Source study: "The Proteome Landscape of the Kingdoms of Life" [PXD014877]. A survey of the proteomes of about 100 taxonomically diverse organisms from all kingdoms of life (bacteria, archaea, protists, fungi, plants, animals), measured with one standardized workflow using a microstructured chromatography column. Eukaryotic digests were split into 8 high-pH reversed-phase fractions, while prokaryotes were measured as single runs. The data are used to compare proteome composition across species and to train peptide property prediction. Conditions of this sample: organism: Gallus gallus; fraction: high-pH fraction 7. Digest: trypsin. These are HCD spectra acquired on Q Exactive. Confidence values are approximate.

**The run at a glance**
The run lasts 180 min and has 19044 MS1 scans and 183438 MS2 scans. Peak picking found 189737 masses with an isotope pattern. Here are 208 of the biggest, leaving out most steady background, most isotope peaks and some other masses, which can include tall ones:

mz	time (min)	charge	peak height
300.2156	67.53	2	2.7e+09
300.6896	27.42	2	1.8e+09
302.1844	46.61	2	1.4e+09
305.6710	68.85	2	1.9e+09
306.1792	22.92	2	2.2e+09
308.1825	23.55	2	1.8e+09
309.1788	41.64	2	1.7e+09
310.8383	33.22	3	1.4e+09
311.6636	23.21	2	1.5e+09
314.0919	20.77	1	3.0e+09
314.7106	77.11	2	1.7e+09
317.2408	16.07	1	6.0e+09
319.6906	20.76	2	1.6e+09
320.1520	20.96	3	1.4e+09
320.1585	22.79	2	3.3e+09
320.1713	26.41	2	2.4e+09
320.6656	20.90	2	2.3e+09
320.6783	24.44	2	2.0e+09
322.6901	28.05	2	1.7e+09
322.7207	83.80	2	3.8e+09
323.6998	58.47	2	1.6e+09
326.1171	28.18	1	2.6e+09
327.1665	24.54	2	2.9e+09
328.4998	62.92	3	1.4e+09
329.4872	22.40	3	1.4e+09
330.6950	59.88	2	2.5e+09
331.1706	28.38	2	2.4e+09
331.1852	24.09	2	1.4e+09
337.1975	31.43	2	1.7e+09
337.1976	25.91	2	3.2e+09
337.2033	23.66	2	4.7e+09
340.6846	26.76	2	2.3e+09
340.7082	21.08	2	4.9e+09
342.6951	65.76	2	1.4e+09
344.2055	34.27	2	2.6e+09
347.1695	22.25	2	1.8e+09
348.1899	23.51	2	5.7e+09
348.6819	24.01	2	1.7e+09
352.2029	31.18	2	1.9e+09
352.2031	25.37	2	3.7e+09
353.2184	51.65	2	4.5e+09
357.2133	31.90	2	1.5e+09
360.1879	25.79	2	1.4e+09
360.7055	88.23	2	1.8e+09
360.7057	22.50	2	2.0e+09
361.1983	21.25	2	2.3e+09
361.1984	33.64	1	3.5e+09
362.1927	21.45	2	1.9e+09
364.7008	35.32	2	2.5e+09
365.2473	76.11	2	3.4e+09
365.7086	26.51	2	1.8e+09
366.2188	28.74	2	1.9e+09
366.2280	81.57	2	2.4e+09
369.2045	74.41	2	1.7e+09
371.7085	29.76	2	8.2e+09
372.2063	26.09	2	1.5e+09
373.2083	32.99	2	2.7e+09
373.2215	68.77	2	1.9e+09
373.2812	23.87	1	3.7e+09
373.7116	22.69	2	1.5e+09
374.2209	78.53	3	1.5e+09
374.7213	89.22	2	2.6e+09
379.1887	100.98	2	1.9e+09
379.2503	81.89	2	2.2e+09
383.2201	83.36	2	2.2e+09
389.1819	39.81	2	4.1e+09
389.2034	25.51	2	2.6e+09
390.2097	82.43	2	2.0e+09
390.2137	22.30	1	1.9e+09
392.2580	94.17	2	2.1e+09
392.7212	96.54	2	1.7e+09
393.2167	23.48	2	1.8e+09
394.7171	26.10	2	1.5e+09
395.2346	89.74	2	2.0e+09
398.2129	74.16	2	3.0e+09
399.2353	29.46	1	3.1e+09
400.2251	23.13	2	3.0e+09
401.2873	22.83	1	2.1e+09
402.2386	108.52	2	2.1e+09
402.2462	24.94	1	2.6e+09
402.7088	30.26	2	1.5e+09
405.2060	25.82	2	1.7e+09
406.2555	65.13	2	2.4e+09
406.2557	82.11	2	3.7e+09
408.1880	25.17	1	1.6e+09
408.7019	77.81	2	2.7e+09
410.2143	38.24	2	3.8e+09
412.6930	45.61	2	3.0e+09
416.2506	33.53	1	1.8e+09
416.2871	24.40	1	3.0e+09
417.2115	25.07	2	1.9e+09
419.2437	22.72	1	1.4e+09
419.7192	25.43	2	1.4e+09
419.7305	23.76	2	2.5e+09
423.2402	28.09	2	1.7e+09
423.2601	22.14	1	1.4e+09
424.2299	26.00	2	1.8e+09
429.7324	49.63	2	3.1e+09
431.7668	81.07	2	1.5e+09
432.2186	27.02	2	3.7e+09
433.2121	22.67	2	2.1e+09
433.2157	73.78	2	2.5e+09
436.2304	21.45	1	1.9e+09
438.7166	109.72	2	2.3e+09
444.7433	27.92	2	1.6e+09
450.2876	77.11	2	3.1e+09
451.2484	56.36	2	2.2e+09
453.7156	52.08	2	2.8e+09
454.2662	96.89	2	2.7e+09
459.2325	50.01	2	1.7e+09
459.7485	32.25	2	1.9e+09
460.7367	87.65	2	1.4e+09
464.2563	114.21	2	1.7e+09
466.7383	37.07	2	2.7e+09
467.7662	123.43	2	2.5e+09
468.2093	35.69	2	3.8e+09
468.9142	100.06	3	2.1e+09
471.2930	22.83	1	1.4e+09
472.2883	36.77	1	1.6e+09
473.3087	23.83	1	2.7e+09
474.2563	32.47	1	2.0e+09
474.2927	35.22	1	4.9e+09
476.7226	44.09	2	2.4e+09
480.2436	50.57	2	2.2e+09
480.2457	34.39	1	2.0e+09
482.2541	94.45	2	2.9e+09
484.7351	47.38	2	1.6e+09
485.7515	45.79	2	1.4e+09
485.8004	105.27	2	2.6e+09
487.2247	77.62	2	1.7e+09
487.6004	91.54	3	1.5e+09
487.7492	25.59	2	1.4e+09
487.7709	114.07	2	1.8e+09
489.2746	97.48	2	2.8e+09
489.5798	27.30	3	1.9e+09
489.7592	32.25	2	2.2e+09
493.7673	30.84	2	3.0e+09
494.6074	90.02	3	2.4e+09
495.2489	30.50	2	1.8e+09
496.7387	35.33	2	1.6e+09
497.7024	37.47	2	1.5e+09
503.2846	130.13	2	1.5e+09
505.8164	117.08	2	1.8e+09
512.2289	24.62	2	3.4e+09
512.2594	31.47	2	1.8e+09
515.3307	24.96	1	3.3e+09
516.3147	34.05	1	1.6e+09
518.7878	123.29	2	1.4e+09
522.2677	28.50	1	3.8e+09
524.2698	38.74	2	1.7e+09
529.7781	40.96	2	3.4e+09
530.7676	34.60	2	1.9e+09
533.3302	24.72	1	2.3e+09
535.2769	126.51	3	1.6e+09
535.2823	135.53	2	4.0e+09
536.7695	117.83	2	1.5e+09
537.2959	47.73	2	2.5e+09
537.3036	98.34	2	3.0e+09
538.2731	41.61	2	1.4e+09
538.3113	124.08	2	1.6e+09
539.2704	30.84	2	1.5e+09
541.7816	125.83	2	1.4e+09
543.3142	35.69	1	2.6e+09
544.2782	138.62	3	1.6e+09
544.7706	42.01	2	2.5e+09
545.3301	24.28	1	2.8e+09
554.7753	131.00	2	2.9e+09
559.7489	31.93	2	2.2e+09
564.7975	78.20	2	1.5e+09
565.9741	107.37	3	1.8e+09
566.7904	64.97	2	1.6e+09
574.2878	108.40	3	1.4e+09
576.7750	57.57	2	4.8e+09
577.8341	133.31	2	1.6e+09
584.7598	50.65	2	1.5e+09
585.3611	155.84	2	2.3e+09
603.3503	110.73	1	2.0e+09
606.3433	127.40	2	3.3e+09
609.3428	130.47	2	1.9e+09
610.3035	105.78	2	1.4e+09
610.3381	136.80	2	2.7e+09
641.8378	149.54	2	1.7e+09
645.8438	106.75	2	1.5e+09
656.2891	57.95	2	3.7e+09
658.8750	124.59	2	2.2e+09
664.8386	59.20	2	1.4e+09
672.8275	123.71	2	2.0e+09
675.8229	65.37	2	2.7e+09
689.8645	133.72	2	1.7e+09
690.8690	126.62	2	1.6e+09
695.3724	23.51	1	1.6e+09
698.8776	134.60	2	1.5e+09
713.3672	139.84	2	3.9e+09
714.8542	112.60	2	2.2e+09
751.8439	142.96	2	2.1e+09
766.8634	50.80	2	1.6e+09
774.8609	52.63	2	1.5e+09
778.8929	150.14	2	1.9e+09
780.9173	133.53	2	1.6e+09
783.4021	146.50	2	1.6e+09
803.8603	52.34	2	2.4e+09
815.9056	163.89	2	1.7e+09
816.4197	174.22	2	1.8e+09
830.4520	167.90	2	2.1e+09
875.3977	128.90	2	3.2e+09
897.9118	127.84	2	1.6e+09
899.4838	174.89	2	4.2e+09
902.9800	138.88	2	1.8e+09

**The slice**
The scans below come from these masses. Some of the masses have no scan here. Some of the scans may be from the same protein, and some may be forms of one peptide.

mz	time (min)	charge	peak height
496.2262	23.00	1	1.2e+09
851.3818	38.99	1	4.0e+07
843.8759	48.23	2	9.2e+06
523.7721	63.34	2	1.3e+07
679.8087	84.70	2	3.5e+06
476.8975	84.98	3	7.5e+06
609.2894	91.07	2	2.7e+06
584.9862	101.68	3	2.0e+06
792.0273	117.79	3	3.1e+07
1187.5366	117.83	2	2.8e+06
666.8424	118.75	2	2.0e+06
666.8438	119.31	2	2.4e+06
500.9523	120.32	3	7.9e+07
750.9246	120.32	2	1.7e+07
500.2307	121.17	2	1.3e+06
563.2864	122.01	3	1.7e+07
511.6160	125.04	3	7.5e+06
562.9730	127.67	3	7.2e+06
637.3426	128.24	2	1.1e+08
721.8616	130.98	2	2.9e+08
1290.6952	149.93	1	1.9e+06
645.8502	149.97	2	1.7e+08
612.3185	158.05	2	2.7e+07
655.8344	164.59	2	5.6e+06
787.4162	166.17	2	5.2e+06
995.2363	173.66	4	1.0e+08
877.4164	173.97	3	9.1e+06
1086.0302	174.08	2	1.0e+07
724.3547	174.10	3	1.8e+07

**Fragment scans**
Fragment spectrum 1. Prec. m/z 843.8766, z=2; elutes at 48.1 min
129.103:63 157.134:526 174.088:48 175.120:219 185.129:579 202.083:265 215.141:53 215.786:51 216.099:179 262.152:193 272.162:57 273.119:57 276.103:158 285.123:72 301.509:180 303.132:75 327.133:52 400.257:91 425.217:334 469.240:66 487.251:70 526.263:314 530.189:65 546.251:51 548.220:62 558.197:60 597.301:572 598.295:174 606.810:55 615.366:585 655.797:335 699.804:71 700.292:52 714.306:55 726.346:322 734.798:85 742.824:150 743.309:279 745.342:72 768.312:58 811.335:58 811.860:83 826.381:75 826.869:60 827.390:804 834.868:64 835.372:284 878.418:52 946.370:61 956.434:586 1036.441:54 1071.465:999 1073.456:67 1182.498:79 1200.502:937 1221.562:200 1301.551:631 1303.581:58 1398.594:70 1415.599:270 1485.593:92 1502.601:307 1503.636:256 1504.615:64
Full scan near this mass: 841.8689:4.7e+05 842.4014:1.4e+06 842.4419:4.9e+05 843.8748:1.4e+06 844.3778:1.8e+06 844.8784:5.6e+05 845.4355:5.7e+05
Leading candidate: LASNTEDETEATYSR
Assignment confidence: very strong
Source protein: Probable helicase with zinc finger domain (HELZ, A0A8V1AKU6)
Peak assignments:
a2	157.134
int SN-CO	174.088
y1	175.120
b2	185.129
int SN	202.083
int NT	216.099
y2	262.152
b3	272.162
int ASN	273.119
int SNT-H2O	285.123
int SNT	303.132
y3	425.217
b5-H2O	469.240
b5	487.251
y4	526.263
y5	597.301
b7-NH3	714.306
y6	726.346
y13-NH3++	743.309
y7	827.390
prec-H2O++	834.868
prec-NH3++	835.372
y8	956.434
y9	1071.465
y10-H2O	1182.498
y10	1200.502
y11	1301.551
y12	1415.599
y13-NH3	1485.593

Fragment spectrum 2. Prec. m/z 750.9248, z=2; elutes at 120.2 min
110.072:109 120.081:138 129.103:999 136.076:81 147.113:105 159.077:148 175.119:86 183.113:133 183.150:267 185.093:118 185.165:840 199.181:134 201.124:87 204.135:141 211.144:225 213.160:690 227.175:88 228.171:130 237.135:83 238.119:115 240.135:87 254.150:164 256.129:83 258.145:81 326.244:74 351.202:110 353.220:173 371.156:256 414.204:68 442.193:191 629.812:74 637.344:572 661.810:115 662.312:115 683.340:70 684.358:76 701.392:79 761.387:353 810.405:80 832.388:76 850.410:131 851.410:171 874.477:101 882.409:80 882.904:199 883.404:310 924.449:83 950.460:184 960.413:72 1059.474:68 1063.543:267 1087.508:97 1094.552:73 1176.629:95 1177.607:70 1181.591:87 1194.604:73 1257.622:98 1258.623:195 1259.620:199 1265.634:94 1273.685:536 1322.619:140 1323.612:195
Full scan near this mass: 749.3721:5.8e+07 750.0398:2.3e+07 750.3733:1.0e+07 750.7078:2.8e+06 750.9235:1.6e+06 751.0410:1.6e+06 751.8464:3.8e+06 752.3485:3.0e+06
Leading candidate: VKPLLDQNELFGK
Assignment confidence: very strong
Source protein: Splicing factor 3a subunit 3 (SF3A3, Q5F387)
Peak assignments:
immonium F	120.081
y1-H2O	129.103
y1	147.113
y2	204.135
b2-NH3	211.144
b2	228.171
y3	351.202
y11++	637.344
y12++	701.392
y8	950.460
y9	1063.543
y10	1176.629
y11	1273.685

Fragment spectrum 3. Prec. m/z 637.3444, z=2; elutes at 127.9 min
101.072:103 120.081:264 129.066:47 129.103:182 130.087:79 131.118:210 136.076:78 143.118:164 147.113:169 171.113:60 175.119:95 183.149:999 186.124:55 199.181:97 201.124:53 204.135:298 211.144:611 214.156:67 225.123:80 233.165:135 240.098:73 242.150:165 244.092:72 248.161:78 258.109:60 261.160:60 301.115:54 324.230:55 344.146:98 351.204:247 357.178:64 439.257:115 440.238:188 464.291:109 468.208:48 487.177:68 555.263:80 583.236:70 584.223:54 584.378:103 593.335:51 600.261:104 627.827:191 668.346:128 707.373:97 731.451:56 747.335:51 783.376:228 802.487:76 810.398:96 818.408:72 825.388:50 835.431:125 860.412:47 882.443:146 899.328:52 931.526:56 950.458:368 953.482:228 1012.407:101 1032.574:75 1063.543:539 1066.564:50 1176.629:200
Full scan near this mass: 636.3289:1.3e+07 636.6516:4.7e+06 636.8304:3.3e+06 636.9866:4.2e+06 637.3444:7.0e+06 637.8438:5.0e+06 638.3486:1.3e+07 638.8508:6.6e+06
Against scan 2, the neutral mass is about 227.16 Da lighter. The peaks in common include that scan's y1, y2, y3, y8, y9 and y10.
Leading candidate: PLLDQNELFGK
Assignment confidence: very strong
Source protein: Splicing factor 3a subunit 3 (SF3A3, Q5F387)
Peak assignments:
immonium Q	101.072
immonium F	120.081
y1-H2O	129.103
y1-NH3	130.087
y1	147.113
a2	183.149
y2-H2O	186.124
y2	204.135
b2	211.144
int LF-CO	233.165
int DQ	244.092
int LF	261.160
b3	324.230
y3	351.204
int LDQ	357.178
b4	439.257
y4	464.291
int DQNE	487.177
y5	593.335
y6	707.373
b7	810.398
y7-NH3	818.408
y7	835.431
y8	950.458
y9	1063.543
y10	1176.629

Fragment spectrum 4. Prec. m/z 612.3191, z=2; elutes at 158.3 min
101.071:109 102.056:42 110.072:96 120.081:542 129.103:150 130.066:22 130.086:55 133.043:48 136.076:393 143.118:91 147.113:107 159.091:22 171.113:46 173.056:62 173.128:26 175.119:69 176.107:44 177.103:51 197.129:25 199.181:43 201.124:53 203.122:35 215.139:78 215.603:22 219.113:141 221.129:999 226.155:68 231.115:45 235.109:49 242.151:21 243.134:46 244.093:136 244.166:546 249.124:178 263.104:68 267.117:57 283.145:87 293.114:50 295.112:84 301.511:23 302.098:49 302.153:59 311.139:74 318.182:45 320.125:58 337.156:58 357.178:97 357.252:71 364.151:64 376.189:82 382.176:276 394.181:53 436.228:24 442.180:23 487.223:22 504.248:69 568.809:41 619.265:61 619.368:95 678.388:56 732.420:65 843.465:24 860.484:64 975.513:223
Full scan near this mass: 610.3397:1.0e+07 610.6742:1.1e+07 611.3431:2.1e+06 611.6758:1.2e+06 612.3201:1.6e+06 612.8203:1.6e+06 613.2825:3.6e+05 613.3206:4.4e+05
Leading candidate: TFDQLFDIPK
Assignment confidence: very strong
Source protein: Splicing factor 3a subunit 3 (SF3A3, Q5F387)
Peak assignments:
immonium Q	101.071
immonium F	120.081
y1-H2O	129.103
y1-NH3	130.086
y1	147.113
a2	221.129
y2-H2O	226.155
b2-H2O	231.115
int FD-CO	235.109
int QL	242.151
int DQ	244.093
y2	244.166
b2	249.124
int FD	263.104
int DQL	357.178
y3	357.252
b3	364.151
int LFD	376.189
int FDQL	504.248
y6	732.420
y7-NH3	843.465
y7	860.484
y8	975.513

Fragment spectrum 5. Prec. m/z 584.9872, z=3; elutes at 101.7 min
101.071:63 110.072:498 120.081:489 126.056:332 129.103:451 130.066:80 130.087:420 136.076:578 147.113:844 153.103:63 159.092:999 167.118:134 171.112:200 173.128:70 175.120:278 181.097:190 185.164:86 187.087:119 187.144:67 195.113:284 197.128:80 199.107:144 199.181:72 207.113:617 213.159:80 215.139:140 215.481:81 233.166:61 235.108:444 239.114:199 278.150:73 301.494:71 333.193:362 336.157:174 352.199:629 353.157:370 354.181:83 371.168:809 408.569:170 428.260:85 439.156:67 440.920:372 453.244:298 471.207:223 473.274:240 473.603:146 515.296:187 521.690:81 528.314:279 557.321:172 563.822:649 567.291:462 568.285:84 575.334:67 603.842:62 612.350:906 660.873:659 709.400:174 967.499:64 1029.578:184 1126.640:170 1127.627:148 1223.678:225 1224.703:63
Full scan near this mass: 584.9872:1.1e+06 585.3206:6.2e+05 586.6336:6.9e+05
Leading candidate: AYTPPPPPLGPHPNLGK
Assignment confidence: very strong
Source protein: Probable helicase with zinc finger domain (HELZ, A0A8V1AKU6)
Peak assignments:
immonium H	110.072
y1-H2O	129.103
y1-NH3	130.087
immonium Y	136.076
y1	147.113
int PP-CO	167.118
int LG	171.112
int TP-H2O	181.097
int PP	195.113
int TP	199.107
a2	207.113
b2	235.108
y6++	333.193
b3	336.157
y10++	515.296
y5	528.314
y11++	563.822
y12-NH3++	603.842
y12++	612.350
y13++	660.873
y14++	709.400
y10	1029.578
y11	1126.640
y12	1223.678

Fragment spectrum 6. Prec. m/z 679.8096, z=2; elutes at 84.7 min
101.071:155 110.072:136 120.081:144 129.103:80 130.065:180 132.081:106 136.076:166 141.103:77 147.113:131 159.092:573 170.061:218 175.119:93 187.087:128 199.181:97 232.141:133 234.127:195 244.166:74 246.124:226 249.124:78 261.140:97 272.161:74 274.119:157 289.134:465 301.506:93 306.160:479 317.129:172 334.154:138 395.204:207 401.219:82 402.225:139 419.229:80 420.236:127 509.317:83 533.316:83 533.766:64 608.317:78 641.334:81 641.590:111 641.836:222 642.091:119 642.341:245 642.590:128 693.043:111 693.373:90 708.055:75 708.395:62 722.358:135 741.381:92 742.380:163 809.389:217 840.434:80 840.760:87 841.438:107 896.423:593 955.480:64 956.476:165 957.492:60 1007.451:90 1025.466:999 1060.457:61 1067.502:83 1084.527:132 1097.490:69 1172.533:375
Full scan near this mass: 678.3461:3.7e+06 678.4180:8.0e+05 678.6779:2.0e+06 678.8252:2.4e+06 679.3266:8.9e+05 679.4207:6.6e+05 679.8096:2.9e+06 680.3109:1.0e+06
Leading candidate: WFESSNNVYGR
Assignment confidence: very strong
Source protein: Fatty acid amide hydrolase 2 (FAAH2, A0A8V0YXV3)
Peak assignments:
immonium F	120.081
immonium Y	136.076
immonium W	159.092
y1	175.119
y2	232.141
a2	306.160
b2	334.154
y3	395.204
y5	608.317
y6	722.358
y7	809.389
y8	896.423
y9-H2O	1007.451
y9	1025.466
y10	1172.533

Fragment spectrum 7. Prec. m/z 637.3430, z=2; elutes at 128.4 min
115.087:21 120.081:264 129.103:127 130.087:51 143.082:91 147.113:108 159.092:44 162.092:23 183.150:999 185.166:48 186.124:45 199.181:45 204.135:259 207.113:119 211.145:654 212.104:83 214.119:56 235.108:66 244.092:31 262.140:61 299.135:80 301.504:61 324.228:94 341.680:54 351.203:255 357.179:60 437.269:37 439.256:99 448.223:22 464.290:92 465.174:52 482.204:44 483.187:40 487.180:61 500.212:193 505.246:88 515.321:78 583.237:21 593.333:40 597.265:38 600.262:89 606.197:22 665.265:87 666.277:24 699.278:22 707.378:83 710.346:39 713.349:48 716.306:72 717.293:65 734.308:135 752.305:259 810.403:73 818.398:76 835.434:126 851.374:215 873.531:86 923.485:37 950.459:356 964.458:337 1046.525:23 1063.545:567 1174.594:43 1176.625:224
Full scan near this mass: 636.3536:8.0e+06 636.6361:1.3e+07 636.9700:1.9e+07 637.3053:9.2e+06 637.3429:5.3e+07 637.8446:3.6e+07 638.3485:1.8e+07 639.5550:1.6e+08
Same precursor as scan 3. The peaks in common include scan 3's y3, y4, y5, y6, y7, y8, y9 and y10.
Leading candidate: PLLDQNELFGK
Assignment confidence: very strong
Source protein: Splicing factor 3a subunit 3 (SF3A3, Q5F387)
Peak assignments:
immonium F	120.081
y1-H2O	129.103
y1-NH3	130.087
y1	147.113
a2	183.150
y2-H2O	186.124
y2	204.135
b2	211.145
int DQ	244.092
b3	324.228
y3	351.203
int LDQ	357.179
b4	439.256
y4	464.290
int DQNE	487.180
y5	593.333
y6	707.378
b7	810.403
y7	835.434
b8	923.485
y8	950.459
y9-NH3	1046.525
y9	1063.545
y10	1176.625

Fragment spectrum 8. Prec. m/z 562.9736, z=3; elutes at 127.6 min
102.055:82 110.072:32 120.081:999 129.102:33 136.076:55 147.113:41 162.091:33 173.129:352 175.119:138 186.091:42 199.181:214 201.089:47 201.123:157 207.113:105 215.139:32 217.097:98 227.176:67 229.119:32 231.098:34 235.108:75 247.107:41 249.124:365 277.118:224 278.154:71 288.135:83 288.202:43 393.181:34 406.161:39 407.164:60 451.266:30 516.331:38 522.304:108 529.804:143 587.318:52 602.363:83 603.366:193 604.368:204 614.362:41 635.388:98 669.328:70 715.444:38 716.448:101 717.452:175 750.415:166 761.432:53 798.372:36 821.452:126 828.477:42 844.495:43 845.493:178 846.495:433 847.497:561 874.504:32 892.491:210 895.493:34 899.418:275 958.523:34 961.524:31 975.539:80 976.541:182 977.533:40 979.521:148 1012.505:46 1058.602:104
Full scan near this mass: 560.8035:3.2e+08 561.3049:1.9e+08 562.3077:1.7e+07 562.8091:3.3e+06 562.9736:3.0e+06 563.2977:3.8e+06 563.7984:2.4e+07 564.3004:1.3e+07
Leading candidate: SLEALDPSLFAK[Carbamidomethyl]NPK
Assignment confidence: moderate
Source protein: Splicing factor 3a subunit 3 (SF3A3, Q5F387), if the peptide is right
Peak assignments:
immonium E	102.055
immonium F	120.081
y1-H2O	129.102
y1	147.113
a2	173.129
b2	201.123
y9++	529.804
y10++	587.318
y5	614.362
y6	761.432
y9	1058.602

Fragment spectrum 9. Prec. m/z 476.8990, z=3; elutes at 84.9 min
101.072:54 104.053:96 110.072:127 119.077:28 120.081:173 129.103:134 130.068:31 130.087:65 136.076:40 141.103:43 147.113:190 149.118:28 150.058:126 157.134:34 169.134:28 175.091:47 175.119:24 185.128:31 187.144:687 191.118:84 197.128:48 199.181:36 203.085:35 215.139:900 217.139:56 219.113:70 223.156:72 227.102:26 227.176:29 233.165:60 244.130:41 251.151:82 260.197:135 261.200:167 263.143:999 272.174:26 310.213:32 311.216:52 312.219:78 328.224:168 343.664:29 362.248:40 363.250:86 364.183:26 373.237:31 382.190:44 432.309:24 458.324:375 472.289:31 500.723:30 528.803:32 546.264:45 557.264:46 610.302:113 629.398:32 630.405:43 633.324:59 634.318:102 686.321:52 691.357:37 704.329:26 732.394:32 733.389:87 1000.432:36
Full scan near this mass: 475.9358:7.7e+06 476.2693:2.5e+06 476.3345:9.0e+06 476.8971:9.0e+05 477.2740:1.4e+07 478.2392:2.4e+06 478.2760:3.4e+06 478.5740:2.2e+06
Leading candidate: MAILMDHNC[Carbamidomethyl]PVK
Assignment confidence: strong
Source protein: Solute carrier family 18 member A2 (SLC18A2, A0A8V0ZMN0)
Peak assignments:
immonium M	104.053
immonium H	110.072
y1-H2O	129.103
y1-NH3	130.087
y1	147.113
a2	175.091
b2	203.085
y8++	500.723
y9++	557.264
y8	1000.432
Likely interfering peptide: HIMIDLGTGNNNK [z=3] - b2 251.151, b3 382.190, y5 546.264, b5 610.302, y7 704.329

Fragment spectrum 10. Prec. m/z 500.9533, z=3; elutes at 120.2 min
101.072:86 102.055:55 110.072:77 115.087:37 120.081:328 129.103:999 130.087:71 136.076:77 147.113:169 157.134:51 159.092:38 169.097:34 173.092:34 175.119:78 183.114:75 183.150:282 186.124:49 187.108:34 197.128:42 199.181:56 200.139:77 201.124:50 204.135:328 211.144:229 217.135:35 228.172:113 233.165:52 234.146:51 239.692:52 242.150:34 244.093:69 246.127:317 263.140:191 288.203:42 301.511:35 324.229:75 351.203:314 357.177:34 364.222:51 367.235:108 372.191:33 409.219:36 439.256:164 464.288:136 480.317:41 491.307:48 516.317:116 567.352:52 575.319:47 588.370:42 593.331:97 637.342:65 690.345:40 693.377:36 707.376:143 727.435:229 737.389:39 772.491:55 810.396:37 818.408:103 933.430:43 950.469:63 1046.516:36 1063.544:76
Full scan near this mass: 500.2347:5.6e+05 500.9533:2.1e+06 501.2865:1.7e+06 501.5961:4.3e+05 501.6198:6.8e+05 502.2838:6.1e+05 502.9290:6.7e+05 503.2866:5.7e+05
The same neutral mass as scan 2, in a different charge state and at about the same time. Recurring here: that scan's b2, y1, y2, y3, y9 and y11++.
Leading candidate: VKPLLDQNELFGK
Assignment confidence: very strong
Source protein: Splicing factor 3a subunit 3 (SF3A3, Q5F387)
Peak assignments:
immonium Q	101.072
immonium E	102.055
immonium F	120.081
y1-H2O	129.103
y1-NH3	130.087
y1	147.113
y2-H2O	186.124
y2-NH3	187.108
y2	204.135
b2-NH3	211.144
b2	228.172
int PLL	324.229
y3	351.203
int LDQ	357.177
y7-H2O++	409.219
int PLLD	439.256
y4	464.288
y5-H2O	575.319
y5	593.331
y11++	637.342
y6-NH3	690.345
y6	707.376
y7-NH3	818.408
y8-NH3	933.430
y9-NH3	1046.516
y9	1063.544

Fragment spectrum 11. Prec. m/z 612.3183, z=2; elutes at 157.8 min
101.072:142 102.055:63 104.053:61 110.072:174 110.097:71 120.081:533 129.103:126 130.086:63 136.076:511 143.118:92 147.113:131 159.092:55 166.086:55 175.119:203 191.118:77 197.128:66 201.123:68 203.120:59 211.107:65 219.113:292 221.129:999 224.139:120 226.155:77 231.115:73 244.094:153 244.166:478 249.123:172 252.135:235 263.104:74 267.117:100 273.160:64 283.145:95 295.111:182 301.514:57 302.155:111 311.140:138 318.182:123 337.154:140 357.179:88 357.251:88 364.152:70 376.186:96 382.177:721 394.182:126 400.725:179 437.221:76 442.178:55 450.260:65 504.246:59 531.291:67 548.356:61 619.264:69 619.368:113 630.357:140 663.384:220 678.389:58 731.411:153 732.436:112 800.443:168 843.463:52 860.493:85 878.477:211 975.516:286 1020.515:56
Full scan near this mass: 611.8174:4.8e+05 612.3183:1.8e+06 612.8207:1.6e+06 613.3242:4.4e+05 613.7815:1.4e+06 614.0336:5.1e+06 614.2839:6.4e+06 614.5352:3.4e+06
Same precursor as scan 4. The peaks in common include scan 4's b2, b3, y1, y2, y3, y6, y7 and y8.
Leading candidate: TFDQLFDIPK
Assignment confidence: very strong
Source protein: Splicing factor 3a subunit 3 (SF3A3, Q5F387)
Peak assignments:
immonium Q	101.072
immonium F	120.081
y1-H2O	129.103
y1-NH3	130.086
y1	147.113
a2	221.129
y2-H2O	226.155
b2-H2O	231.115
y2	244.166
b2	249.123
int DQL	357.179
y3	357.251
b3	364.152
int LFD	376.186
int FDQL	504.246
y6	732.436
y7-NH3	843.463
y7	860.493
y8	975.516

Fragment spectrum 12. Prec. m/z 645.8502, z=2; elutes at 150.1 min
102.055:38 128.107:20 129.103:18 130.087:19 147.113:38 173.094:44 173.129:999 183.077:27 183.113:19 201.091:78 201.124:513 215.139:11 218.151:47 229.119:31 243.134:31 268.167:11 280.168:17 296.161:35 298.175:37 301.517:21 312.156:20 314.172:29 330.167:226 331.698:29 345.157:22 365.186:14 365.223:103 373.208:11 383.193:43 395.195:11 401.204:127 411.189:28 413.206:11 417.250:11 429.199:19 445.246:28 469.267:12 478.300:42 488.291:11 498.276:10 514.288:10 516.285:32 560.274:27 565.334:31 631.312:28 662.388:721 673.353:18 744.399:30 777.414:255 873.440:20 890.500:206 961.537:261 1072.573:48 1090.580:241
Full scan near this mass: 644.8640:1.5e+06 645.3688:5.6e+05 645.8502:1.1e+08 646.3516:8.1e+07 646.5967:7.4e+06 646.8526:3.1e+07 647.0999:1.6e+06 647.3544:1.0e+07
Leading candidate: SLEALDPSLFAK
Assignment confidence: very strong
Source protein: Splicing factor 3a subunit 3 (SF3A3, Q5F387)
Peak assignments:
immonium E	102.055
y1-H2O	129.103
y1-NH3	130.087
y1	147.113
a2	173.129
b2-H2O	183.113
b2	201.124
int LE-CO	215.139
y2	218.151
int LD	229.119
int LE	243.134
int PSL-H2O	280.168
int LEA-H2O	296.161
int PSL	298.175
b3-H2O	312.156
int LEA	314.172
b3	330.167
y6++	331.698
y3	365.223
a4	373.208
b4-H2O	383.193
b4	401.204
int LDPS	413.206
int EALD	429.199
int PSLF	445.246
y4	478.300
b5	514.288
int PSLFA	516.285
y5	565.334
y6	662.388
y7	777.414
y8	890.500
y9	961.537
y10-H2O	1072.573
y10	1090.580

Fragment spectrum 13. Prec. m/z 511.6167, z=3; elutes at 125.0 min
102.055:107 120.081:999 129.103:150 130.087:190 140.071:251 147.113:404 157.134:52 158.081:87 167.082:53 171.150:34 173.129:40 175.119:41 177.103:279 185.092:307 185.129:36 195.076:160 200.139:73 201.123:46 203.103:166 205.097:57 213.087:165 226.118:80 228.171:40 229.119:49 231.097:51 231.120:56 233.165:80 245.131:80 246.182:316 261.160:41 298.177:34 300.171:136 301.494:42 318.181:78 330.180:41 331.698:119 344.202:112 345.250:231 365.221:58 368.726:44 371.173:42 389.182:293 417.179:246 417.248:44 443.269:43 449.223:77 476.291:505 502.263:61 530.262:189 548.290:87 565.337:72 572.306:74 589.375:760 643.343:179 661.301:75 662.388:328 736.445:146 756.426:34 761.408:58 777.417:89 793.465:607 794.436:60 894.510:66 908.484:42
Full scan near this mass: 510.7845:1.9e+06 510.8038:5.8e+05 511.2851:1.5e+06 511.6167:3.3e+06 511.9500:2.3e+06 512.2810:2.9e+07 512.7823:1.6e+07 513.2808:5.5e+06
Against scan 12, the neutral mass is about 242.14 Da heavier. Recurring here: that scan's y1, y3, y5, y6, y6++ and y7. Shifted by that mass: that scan's b2 to 443.269 (b4 here), b3 to 572.306 (b5 here), b4 to 643.343 (b6 here), b5 to 756.426 (b7 here).
Leading candidate: GK[Carbamidomethyl]SLEALDPSLFAK
Assignment confidence: weak
Not ruled out: [Carbamidomethyl]-GKSLEALDPSLFAK [very weak]
Source protein: Splicing factor 3a subunit 3 (SF3A3, Q5F387), if the peptide is right
Peak assignments, assuming the first:
immonium E	102.055
immonium F	120.081
y1-H2O	129.103
y1-NH3	130.087
y1	147.113
y2-H2O	200.139
y2-NH3	201.123
b2-NH3	226.118
int PSL	298.177
b3	330.180
y6++	331.698
y3	365.221
b4	443.269
y5	565.337
b5	572.306
b6	643.343
y6	662.388
b7	756.426
y7	777.417

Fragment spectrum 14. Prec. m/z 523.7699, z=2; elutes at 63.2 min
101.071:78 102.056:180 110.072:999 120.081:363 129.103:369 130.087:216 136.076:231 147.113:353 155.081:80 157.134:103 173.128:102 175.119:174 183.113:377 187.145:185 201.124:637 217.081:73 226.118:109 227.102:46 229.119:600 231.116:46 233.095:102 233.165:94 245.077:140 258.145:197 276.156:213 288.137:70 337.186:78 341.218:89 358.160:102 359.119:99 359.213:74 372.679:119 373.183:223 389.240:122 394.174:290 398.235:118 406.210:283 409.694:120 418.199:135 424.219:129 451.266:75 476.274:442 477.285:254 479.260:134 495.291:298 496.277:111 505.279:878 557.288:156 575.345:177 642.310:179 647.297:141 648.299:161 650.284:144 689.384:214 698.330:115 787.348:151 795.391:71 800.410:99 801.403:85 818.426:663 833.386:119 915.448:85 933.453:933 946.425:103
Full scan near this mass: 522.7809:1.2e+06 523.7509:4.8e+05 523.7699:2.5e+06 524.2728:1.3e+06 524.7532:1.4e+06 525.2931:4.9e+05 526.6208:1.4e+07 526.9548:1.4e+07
Leading candidate: LDENVSLEK
Assignment confidence: very strong
Source protein: Fatty acid amide hydrolase 2 (FAAH2, A0A8V0YXV3)
Peak assignments:
immonium E	102.056
y1-H2O	129.103
y1-NH3	130.087
y1	147.113
a2	201.124
b2	229.119
y2-H2O	258.145
y2	276.156
b3	358.160
int DEN	359.119
y3	389.240
y4	476.274
y5	575.345
y6	689.384
y7-H2O	800.410
y7-NH3	801.403
y7	818.426
y8-H2O	915.448
y8	933.453

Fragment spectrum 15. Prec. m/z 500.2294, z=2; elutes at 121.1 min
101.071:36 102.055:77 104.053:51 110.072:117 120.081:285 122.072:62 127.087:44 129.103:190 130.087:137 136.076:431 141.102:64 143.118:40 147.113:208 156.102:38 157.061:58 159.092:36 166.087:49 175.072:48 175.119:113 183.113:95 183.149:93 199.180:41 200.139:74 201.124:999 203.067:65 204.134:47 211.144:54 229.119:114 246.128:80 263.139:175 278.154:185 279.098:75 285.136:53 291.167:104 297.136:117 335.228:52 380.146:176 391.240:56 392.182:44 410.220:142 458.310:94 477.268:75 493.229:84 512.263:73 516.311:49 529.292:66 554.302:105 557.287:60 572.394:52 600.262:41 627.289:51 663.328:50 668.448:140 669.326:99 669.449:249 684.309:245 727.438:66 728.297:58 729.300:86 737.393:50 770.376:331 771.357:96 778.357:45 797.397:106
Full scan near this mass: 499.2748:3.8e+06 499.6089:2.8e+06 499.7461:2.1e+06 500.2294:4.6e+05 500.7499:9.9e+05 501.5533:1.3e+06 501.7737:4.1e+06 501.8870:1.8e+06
Leading candidate: SDIGDW[Trp->Kynurenin]FR
Assignment confidence: very weak
Not ruled out: SDLGDW[Trp->Kynurenin]FR [very weak]
Source protein: Derlin (DERL1, Q5ZMF9), if the peptide is right
Peak assignments, assuming the first:
immonium F	120.081
immonium W	159.092
a2	175.072
y1	175.119
b2	203.067
y3	512.263
y4	627.289
y5	684.309
y6	797.397

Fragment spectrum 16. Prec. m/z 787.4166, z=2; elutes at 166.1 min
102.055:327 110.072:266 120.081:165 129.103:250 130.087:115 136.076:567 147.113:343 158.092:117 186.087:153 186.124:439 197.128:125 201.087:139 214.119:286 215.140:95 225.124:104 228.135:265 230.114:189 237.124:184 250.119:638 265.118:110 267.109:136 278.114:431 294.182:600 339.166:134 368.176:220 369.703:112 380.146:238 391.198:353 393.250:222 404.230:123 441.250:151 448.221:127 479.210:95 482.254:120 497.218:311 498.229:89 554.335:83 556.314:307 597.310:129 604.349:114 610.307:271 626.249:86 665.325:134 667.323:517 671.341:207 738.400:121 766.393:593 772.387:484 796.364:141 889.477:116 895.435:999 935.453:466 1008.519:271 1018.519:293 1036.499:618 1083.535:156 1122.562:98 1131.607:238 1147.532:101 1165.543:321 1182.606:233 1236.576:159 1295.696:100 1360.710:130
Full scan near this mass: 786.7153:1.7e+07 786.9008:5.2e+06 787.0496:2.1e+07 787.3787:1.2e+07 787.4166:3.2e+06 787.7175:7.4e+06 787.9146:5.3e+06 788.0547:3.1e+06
Leading candidate: NVTQIEDAVSLWAK
Assignment confidence: very strong
Source protein: Splicing factor 3a subunit 3 (SF3A3, Q5F387)
Peak assignments:
immonium E	102.055
y1-H2O	129.103
y1-NH3	130.087
y1	147.113
a2	186.124
b2	214.119
y3	404.230
b5	556.314
y5	604.349
y8	889.477
y9	1018.519
y10	1131.607
y12	1360.710

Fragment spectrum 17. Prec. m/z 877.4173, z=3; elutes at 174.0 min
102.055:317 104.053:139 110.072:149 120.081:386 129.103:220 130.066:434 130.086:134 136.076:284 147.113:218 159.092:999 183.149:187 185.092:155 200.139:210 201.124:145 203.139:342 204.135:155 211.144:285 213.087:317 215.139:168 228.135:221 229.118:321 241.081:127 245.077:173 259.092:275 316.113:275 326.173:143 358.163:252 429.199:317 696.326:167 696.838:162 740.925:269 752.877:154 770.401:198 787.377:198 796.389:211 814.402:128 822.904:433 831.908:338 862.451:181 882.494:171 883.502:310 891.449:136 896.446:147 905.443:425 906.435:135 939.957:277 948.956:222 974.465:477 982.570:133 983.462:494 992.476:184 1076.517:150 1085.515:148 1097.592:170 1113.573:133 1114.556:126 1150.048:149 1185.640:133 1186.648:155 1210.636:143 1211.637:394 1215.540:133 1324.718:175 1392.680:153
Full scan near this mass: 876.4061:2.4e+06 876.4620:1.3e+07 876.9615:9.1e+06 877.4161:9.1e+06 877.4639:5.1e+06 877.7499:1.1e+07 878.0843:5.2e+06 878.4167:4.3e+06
Leading candidate: ETSSALTHAGAHLDLSAFSSWEELA
Assignment confidence: strong
Source protein: Splicing factor 3a subunit 3 (SF3A3, Q5F387)
Peak assignments:
a1	102.055
immonium H	110.072
immonium F	120.081
immonium W	159.092
int LS	201.124
y2	203.139
b2-H2O	213.087
int LT	215.139
int LD	229.118
int EE-H2O	241.081
int EE	259.092
b14++	696.326
b15++	752.877
b16-H2O++	787.377
b16++	796.389
b17-H2O++	822.904
b17++	831.908
b18++	905.443
b19-H2O++	939.957
b19++	948.956
b20-H2O++	983.462
b20++	992.476
b21-H2O++	1076.517
b21++	1085.515

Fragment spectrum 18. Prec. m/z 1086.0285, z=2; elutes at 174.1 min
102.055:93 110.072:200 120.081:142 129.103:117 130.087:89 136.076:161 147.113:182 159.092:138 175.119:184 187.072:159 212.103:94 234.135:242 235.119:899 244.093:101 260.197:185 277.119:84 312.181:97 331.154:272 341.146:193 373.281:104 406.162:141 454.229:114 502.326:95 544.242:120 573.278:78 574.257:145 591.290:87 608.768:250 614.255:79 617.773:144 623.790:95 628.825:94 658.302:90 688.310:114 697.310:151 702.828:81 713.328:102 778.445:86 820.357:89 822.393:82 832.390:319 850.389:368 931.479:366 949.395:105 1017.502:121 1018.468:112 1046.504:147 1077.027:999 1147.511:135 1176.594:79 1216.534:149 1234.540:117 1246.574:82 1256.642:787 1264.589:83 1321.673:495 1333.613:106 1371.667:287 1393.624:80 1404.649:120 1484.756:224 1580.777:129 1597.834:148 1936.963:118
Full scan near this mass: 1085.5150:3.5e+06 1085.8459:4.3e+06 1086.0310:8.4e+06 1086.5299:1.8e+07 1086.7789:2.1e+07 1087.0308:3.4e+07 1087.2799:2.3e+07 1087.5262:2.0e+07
Leading candidate: HPNEIC[Carbamidomethyl]VPMSVEFEELLK
Assignment confidence: very strong
Source protein: Splicing factor 3a subunit 3 (SF3A3, Q5F387)
Peak assignments:
immonium E	102.055
immonium H	110.072
immonium F	120.081
y1-H2O	129.103
y1-NH3	130.087
y1	147.113
int PN	212.103
b2	235.119
int NE	244.093
y2	260.197
int EF	277.119
b3-H2O	331.154
int PNE	341.146
y3	373.281
int EFE	406.162
int PNEI	454.229
y4	502.326
int PMSVE	544.242
b5-H2O	573.278
b5-NH3	574.257
b5	591.290
b11-H2O++	623.790
b12-H2O++	688.310
b12++	697.310
int PNEIC[Carbamidomethyl]V	713.328
y6	778.445
a7	822.393
b7	850.389
y17++	1017.502
prec-H2O++	1077.027
b10-H2O	1147.511
b11-H2O	1246.574
b11	1264.589
y11	1321.673
b12	1393.624
y13	1580.777
Likely interfering peptide: YPSHSFIGEESVAAGEGSILTDNPTWIIDPIDGTTNFVHR [z=4] - y1 175.119, y8 931.479, b9 1018.468, y9 1046.504, b11 1234.540, y11 1256.642, b12 1333.613, y12 1371.667, b13 1404.649, y13 1484.756, y14 1597.834

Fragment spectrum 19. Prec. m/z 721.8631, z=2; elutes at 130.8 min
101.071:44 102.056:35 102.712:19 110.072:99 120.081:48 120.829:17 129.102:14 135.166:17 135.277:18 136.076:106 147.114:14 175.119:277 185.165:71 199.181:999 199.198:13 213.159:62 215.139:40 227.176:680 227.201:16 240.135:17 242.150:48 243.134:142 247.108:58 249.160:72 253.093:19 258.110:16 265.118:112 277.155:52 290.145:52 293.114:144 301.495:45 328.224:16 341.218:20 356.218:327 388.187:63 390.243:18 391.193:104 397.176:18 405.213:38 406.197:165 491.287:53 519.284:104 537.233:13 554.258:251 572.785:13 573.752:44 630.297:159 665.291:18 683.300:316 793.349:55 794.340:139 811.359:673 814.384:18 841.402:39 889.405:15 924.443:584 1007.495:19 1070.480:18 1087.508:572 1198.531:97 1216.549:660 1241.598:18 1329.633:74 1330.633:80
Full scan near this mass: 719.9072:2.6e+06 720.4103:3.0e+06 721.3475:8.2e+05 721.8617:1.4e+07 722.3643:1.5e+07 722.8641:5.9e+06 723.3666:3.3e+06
Leading candidate: LLEYLQEYTDR
Assignment confidence: very strong
Source protein: Splicing factor 3a subunit 3 (SF3A3, Q5F387)
Peak assignments:
immonium Q	101.071
immonium E	102.056
immonium Y	136.076
y1	175.119
a2	199.181
int LE-CO	215.139
b2	227.176
int LQ	242.150
int LE	243.134
int YT-H2O	247.108
int YL-CO	249.160
int QE	258.110
int YT	265.118
int YL	277.155
y2	290.145
int EY	293.114
a3	328.224
b3	356.218
int LEY-H2O	388.187
y3	391.193
y6-H2O++	397.176
int YLQ	405.213
int LEY	406.197
a4	491.287
b4	519.284
y4-NH3	537.233
y4	554.258
y5-H2O	665.291
y5	683.300
y6-H2O	793.349
y6-NH3	794.340
y6	811.359
y7	924.443
y8-NH3	1070.480
y8	1087.508
y9-H2O	1198.531
y9	1216.549
y10	1329.633
y10 isotope	1330.633

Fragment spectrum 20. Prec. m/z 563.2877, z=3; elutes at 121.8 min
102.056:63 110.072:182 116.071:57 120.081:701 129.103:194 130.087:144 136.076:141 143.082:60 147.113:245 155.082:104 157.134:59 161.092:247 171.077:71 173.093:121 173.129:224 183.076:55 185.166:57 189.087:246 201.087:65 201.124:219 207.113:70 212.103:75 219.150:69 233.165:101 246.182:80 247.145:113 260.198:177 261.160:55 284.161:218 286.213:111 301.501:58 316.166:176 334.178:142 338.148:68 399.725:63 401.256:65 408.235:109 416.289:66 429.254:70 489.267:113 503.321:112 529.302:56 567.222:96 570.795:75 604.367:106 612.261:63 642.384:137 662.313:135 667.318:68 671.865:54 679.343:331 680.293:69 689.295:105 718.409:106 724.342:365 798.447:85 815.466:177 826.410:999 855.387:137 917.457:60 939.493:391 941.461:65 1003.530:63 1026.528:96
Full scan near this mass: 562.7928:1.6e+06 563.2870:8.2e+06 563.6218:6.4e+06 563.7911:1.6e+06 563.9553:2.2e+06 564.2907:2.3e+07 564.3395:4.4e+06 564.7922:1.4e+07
Leading candidate: EAFSLHGMPNTSGLVK
Assignment confidence: very strong
Source protein: Fatty acid amide hydrolase 2 (FAAH2, A0A8V0YXV3)
Peak assignments:
a1	102.056
immonium H	110.072
immonium F	120.081
y1-H2O	129.103
y1-NH3	130.087
y1	147.113
a2	173.093
b2-H2O	183.076
b2	201.087
y2	246.182
y8-NH3++	399.725
y8++	408.235
y4	416.289
y5	503.321
y11++	570.795
y6	604.367
b6-H2O	667.318
y7	718.409
b7-H2O	724.342
y8	815.466
b8-H2O	855.387
y10	1003.530

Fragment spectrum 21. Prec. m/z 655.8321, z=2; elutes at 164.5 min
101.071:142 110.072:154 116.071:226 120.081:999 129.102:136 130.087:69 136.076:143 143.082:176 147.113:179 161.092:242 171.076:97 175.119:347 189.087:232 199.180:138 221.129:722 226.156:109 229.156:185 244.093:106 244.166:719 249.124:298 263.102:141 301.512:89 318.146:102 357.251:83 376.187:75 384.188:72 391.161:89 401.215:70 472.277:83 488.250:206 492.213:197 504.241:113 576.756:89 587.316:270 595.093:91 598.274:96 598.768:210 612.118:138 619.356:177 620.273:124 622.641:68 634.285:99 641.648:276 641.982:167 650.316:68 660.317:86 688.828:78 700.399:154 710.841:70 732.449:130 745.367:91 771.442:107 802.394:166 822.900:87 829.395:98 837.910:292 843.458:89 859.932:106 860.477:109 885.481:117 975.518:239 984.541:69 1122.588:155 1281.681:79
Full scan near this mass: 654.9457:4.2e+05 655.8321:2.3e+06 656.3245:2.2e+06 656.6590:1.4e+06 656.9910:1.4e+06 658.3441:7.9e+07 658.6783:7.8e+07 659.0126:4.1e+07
Compared with scan 4, this peptide measures about 87.03 Da heavier. Recurring here: that scan's y1, y2, y3 and y8.
Leading candidate: STFDQLFDIPK
Assignment confidence: very strong
Source protein: Splicing factor 3a subunit 3 (SF3A3, Q5F387)
Peak assignments:
immonium Q	101.071
immonium F	120.081
y1-H2O	129.102
y1-NH3	130.087
y1	147.113
a2	161.092
b2-H2O	171.076
b2	189.087
y2-H2O	226.156
y2	244.166
b3-H2O	318.146
y3	357.251
int LFD	376.187
int FDQ	391.161
y4	472.277
int TFDQ	492.213
y7-NH3	843.458
y8	975.518
y9	1122.588

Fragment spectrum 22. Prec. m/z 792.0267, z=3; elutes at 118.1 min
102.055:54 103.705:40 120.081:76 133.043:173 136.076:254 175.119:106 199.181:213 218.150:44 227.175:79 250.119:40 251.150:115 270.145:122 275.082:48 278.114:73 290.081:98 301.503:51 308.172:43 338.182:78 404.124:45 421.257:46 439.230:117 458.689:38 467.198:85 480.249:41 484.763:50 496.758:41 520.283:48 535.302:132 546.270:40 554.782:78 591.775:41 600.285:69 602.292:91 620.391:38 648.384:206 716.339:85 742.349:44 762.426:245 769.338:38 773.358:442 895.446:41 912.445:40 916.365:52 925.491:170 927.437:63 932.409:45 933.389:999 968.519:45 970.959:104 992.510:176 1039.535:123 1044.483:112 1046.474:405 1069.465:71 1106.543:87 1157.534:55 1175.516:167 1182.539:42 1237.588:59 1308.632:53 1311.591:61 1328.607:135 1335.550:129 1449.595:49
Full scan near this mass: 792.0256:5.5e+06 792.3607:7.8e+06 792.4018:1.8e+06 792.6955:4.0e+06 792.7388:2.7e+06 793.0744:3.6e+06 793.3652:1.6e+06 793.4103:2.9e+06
Leading candidate: LHGLNINYNC[Carbamidomethyl]EIC[Carbamidomethyl]GNYTYR
Assignment confidence: very strong
Source protein: Splicing factor 3a subunit 3 (SF3A3, Q5F387)
Peak assignments:
immonium E	102.055
immonium C(cam)	133.043
immonium Y	136.076
y1	175.119
int NY-CO	250.119
b2	251.150
int NC[Carbamidomethyl]	275.082
int NY	278.114
int C[Carbamidomethyl]E	290.081
b3	308.172
y2	338.182
int NC[Carbamidomethyl]E	404.124
b4	421.257
y3	439.230
y7-NH3++	458.689
y7++	467.198
b5	535.302
b10-NH3++	591.775
b10++	600.285
y4	602.292
a6	620.391
b6	648.384
y5	716.339
b7	762.426
y6	773.358
y7-NH3	916.365
b8	925.491
y7	933.389
b9	1039.535
y8	1046.474
y9	1175.516
b10-NH3	1182.539
b11-NH3	1311.591
b11	1328.607
y10	1335.550
y11	1449.595

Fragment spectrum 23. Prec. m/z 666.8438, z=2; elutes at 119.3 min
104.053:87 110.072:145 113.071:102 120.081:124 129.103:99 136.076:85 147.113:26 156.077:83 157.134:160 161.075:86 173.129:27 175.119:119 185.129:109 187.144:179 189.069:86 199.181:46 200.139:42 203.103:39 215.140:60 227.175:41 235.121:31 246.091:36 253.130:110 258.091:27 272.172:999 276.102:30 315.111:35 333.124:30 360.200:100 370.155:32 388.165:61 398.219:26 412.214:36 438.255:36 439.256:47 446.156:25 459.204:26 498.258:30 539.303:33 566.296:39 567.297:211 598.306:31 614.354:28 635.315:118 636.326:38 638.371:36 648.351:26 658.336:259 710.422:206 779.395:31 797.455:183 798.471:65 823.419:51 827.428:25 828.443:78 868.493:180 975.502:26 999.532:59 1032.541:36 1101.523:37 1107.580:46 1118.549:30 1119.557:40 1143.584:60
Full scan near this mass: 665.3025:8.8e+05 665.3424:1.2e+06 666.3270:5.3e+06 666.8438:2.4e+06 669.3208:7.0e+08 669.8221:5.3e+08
Leading candidate: GGVSGFGIPPASMR
Assignment confidence: strong
Source protein: Derlin (DERL1, Q5ZMF9)
Peak assignments:
immonium M	104.053
immonium F	120.081
y1	175.119
y6	658.336
y8	828.443
y9	975.502
y10	1032.541
y11	1119.557

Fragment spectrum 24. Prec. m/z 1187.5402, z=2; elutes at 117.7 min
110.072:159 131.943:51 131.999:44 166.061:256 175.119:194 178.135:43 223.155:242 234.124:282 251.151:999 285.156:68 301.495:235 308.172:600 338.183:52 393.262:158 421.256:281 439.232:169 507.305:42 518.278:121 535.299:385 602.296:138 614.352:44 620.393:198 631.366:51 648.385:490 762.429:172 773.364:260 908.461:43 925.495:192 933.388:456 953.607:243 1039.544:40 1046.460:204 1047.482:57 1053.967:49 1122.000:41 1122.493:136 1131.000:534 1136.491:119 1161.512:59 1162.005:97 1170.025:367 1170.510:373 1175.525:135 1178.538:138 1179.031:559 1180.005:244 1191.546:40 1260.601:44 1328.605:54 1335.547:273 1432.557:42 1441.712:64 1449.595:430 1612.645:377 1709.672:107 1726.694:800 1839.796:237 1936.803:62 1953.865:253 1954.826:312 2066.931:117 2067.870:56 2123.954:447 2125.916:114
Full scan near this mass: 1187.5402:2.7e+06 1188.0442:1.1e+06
The same neutral mass as scan 22, in a different charge state and at about the same time. The peaks in common include that scan's y3, y4, y6, y7, y8, y9, y10 and y11.
Leading candidate: LHGLNINYNC[Carbamidomethyl]EIC[Carbamidomethyl]GNYTYR
Assignment confidence: very strong
Source protein: Splicing factor 3a subunit 3 (SF3A3, Q5F387)
Peak assignments:
immonium H	110.072
y1	175.119
a2	223.155
b2	251.151
int GLN	285.156
b3	308.172
y2	338.183
a4	393.262
b4	421.256
y3	439.232
a5	507.305
b5-NH3	518.278
b5	535.299
y4	602.296
a6	620.393
b6-NH3	631.366
b6	648.385
b7	762.429
y6	773.364
b8-NH3	908.461
b8	925.495
y7	933.388
b9	1039.544
y8	1046.460
y17-NH3++	1053.967
y18-H2O++	1122.000
y18-NH3++	1122.493
y18++	1131.000
y9	1175.525
prec-H2O++	1178.538
prec-NH3++	1179.031
b11	1328.605
y10	1335.547
y11-NH3	1432.557
b12	1441.712
y11	1449.595
y12	1612.645
y13-NH3	1709.672
y13	1726.694
y14	1839.796
y15-NH3	1936.803
y16	2066.931
y17	2123.954

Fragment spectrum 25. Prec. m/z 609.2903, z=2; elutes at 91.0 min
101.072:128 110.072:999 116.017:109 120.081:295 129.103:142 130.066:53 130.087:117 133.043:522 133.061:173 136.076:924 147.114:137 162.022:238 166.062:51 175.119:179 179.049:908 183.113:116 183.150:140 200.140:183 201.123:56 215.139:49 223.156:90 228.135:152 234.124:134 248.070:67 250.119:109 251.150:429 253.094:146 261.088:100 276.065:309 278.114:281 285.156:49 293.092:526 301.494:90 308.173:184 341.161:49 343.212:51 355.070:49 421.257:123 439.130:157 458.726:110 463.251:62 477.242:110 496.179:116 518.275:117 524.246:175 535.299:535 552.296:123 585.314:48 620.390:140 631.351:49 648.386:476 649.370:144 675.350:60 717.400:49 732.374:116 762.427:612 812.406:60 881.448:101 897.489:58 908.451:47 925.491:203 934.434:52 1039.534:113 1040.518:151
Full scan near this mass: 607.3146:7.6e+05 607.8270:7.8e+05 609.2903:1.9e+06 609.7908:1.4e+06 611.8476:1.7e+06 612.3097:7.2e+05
Relative to scan 22, the neutral mass is about 1156.49 Da lighter. The peaks in common include scan 22's b2, b3, b4, b5, b6, b7, b8 and b9.
Leading candidate: LHGLNINYNC[Carbamidomethyl]
Assignment confidence: very strong
Source protein: Splicing factor 3a subunit 3 (SF3A3, Q5F387)
Peak assignments:
immonium H	110.072
immonium C(cam)	133.043
immonium Y	136.076
y1	179.049
int LN-CO	200.140
a2	223.156
int LN	228.135
int NY-CO	250.119
b2	251.150
y2-NH3	276.065
int NY	278.114
int GLN	285.156
y2	293.092
b3	308.173
b4	421.257
y3-NH3	439.130
b8++	463.251
b5-NH3	518.275
b5	535.299
a6	620.390
b6-NH3	631.351
b6	648.386
b7	762.427
b8	925.491
b9	1039.534

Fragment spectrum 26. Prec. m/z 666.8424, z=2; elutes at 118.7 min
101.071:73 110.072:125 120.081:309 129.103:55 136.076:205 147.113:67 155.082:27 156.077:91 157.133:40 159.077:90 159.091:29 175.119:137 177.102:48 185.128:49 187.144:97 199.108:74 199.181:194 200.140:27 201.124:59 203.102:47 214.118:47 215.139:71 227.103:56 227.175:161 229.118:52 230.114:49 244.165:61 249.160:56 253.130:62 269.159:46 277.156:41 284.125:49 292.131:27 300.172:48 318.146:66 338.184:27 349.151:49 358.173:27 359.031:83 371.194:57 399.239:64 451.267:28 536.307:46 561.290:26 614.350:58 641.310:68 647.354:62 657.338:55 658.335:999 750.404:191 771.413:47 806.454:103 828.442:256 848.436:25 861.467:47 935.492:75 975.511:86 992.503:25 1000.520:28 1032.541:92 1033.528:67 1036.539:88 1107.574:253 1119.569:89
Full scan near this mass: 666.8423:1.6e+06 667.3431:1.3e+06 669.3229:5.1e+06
The same precursor as scan 23. Recurring here: scan 23's y1, y6, y8, y9, y10 and y11.
Leading candidate: GGVSGFGIPPASMR
Assignment confidence: very strong
Source protein: Derlin (DERL1, Q5ZMF9)
Peak assignments:
immonium F	120.081
y1	175.119
b3	214.118
int SGF	292.131
int SGFG	349.151
b5	358.173
y5	561.290
y6-NH3	641.310
b8-H2O	657.338
y6	658.335
y7	771.413
y8	828.442
y9	975.511
y10	1032.541
y11	1119.569

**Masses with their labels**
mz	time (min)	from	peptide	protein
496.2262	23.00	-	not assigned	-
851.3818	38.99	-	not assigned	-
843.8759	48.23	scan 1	LASNTEDETEATYSR	HELZ
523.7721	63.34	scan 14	LDENVSLEK	FAAH2
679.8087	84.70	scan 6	WFESSNNVYGR	FAAH2
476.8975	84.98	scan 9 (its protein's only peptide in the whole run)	MAILMDHNC[Carbamidomethyl]PVK	SLC18A2 (rests on one peptide)
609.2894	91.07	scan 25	LHGLNINYNC[Carbamidomethyl]	SF3A3
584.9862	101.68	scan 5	AYTPPPPPLGPHPNLGK	HELZ
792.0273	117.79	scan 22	LHGLNINYNC[Carbamidomethyl]EIC[Carbamidomethyl]GNYTYR	SF3A3
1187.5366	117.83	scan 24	LHGLNINYNC[Carbamidomethyl]EIC[Carbamidomethyl]GNYTYR	SF3A3
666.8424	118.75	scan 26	GGVSGFGIPPASMR	DERL1
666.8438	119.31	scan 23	GGVSGFGIPPASMR	DERL1
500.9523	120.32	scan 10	VKPLLDQNELFGK	SF3A3
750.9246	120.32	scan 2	VKPLLDQNELFGK	SF3A3
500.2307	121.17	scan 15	SDIGDW[Trp->Kynurenin]FR (only a guess)	DERL1, if the peptide is right
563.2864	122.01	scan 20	EAFSLHGMPNTSGLVK	FAAH2
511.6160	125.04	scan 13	GK[Carbamidomethyl]SLEALDPSLFAK (uncertain)	SF3A3, if the peptide is right
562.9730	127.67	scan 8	SLEALDPSLFAK[Carbamidomethyl]NPK (uncertain)	SF3A3, if the peptide is right
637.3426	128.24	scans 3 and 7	PLLDQNELFGK	SF3A3
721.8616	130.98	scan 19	LLEYLQEYTDR	SF3A3
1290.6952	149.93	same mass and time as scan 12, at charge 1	SLEALDPSLFAK	SF3A3
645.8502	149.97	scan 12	SLEALDPSLFAK	SF3A3
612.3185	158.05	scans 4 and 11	TFDQLFDIPK	SF3A3
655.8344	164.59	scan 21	STFDQLFDIPK	SF3A3
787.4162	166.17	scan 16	NVTQIEDAVSLWAK	SF3A3
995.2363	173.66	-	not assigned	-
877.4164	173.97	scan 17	ETSSALTHAGAHLDLSAFSSWEELA	SF3A3
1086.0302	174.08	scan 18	HPNEIC[Carbamidomethyl]VPMSVEFEELLK	SF3A3
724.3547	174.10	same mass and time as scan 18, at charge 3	HPNEIC[Carbamidomethyl]VPMSVEFEELLK	SF3A3

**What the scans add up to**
- Scans 1 and 5: 2 peptides of Probable helicase with zinc finger domain (HELZ, A0A8V1AKU6). These scans cover residues 1160-1176 and 1562-1576 of its 1941 residues.
- Scans 2, 3, 4, 7, 10, 11, 12, 16, 17, 18, 19, 21, 22, 24 and 25: 11 peptides of Splicing factor 3a subunit 3 (SF3A3, Q5F387). These scans cover residues 98-115, 165-175, 189-212, 232-256, 292-303, 399-417 and 448-461 of its 501 residues. Scans 8 and 13 may belong here too.
- Scans 6, 14 and 20: 3 peptides of Fatty acid amide hydrolase 2 (FAAH2, A0A8V0YXV3). These scans cover residues 134-149, 184-194 and 298-306 of its 534 residues.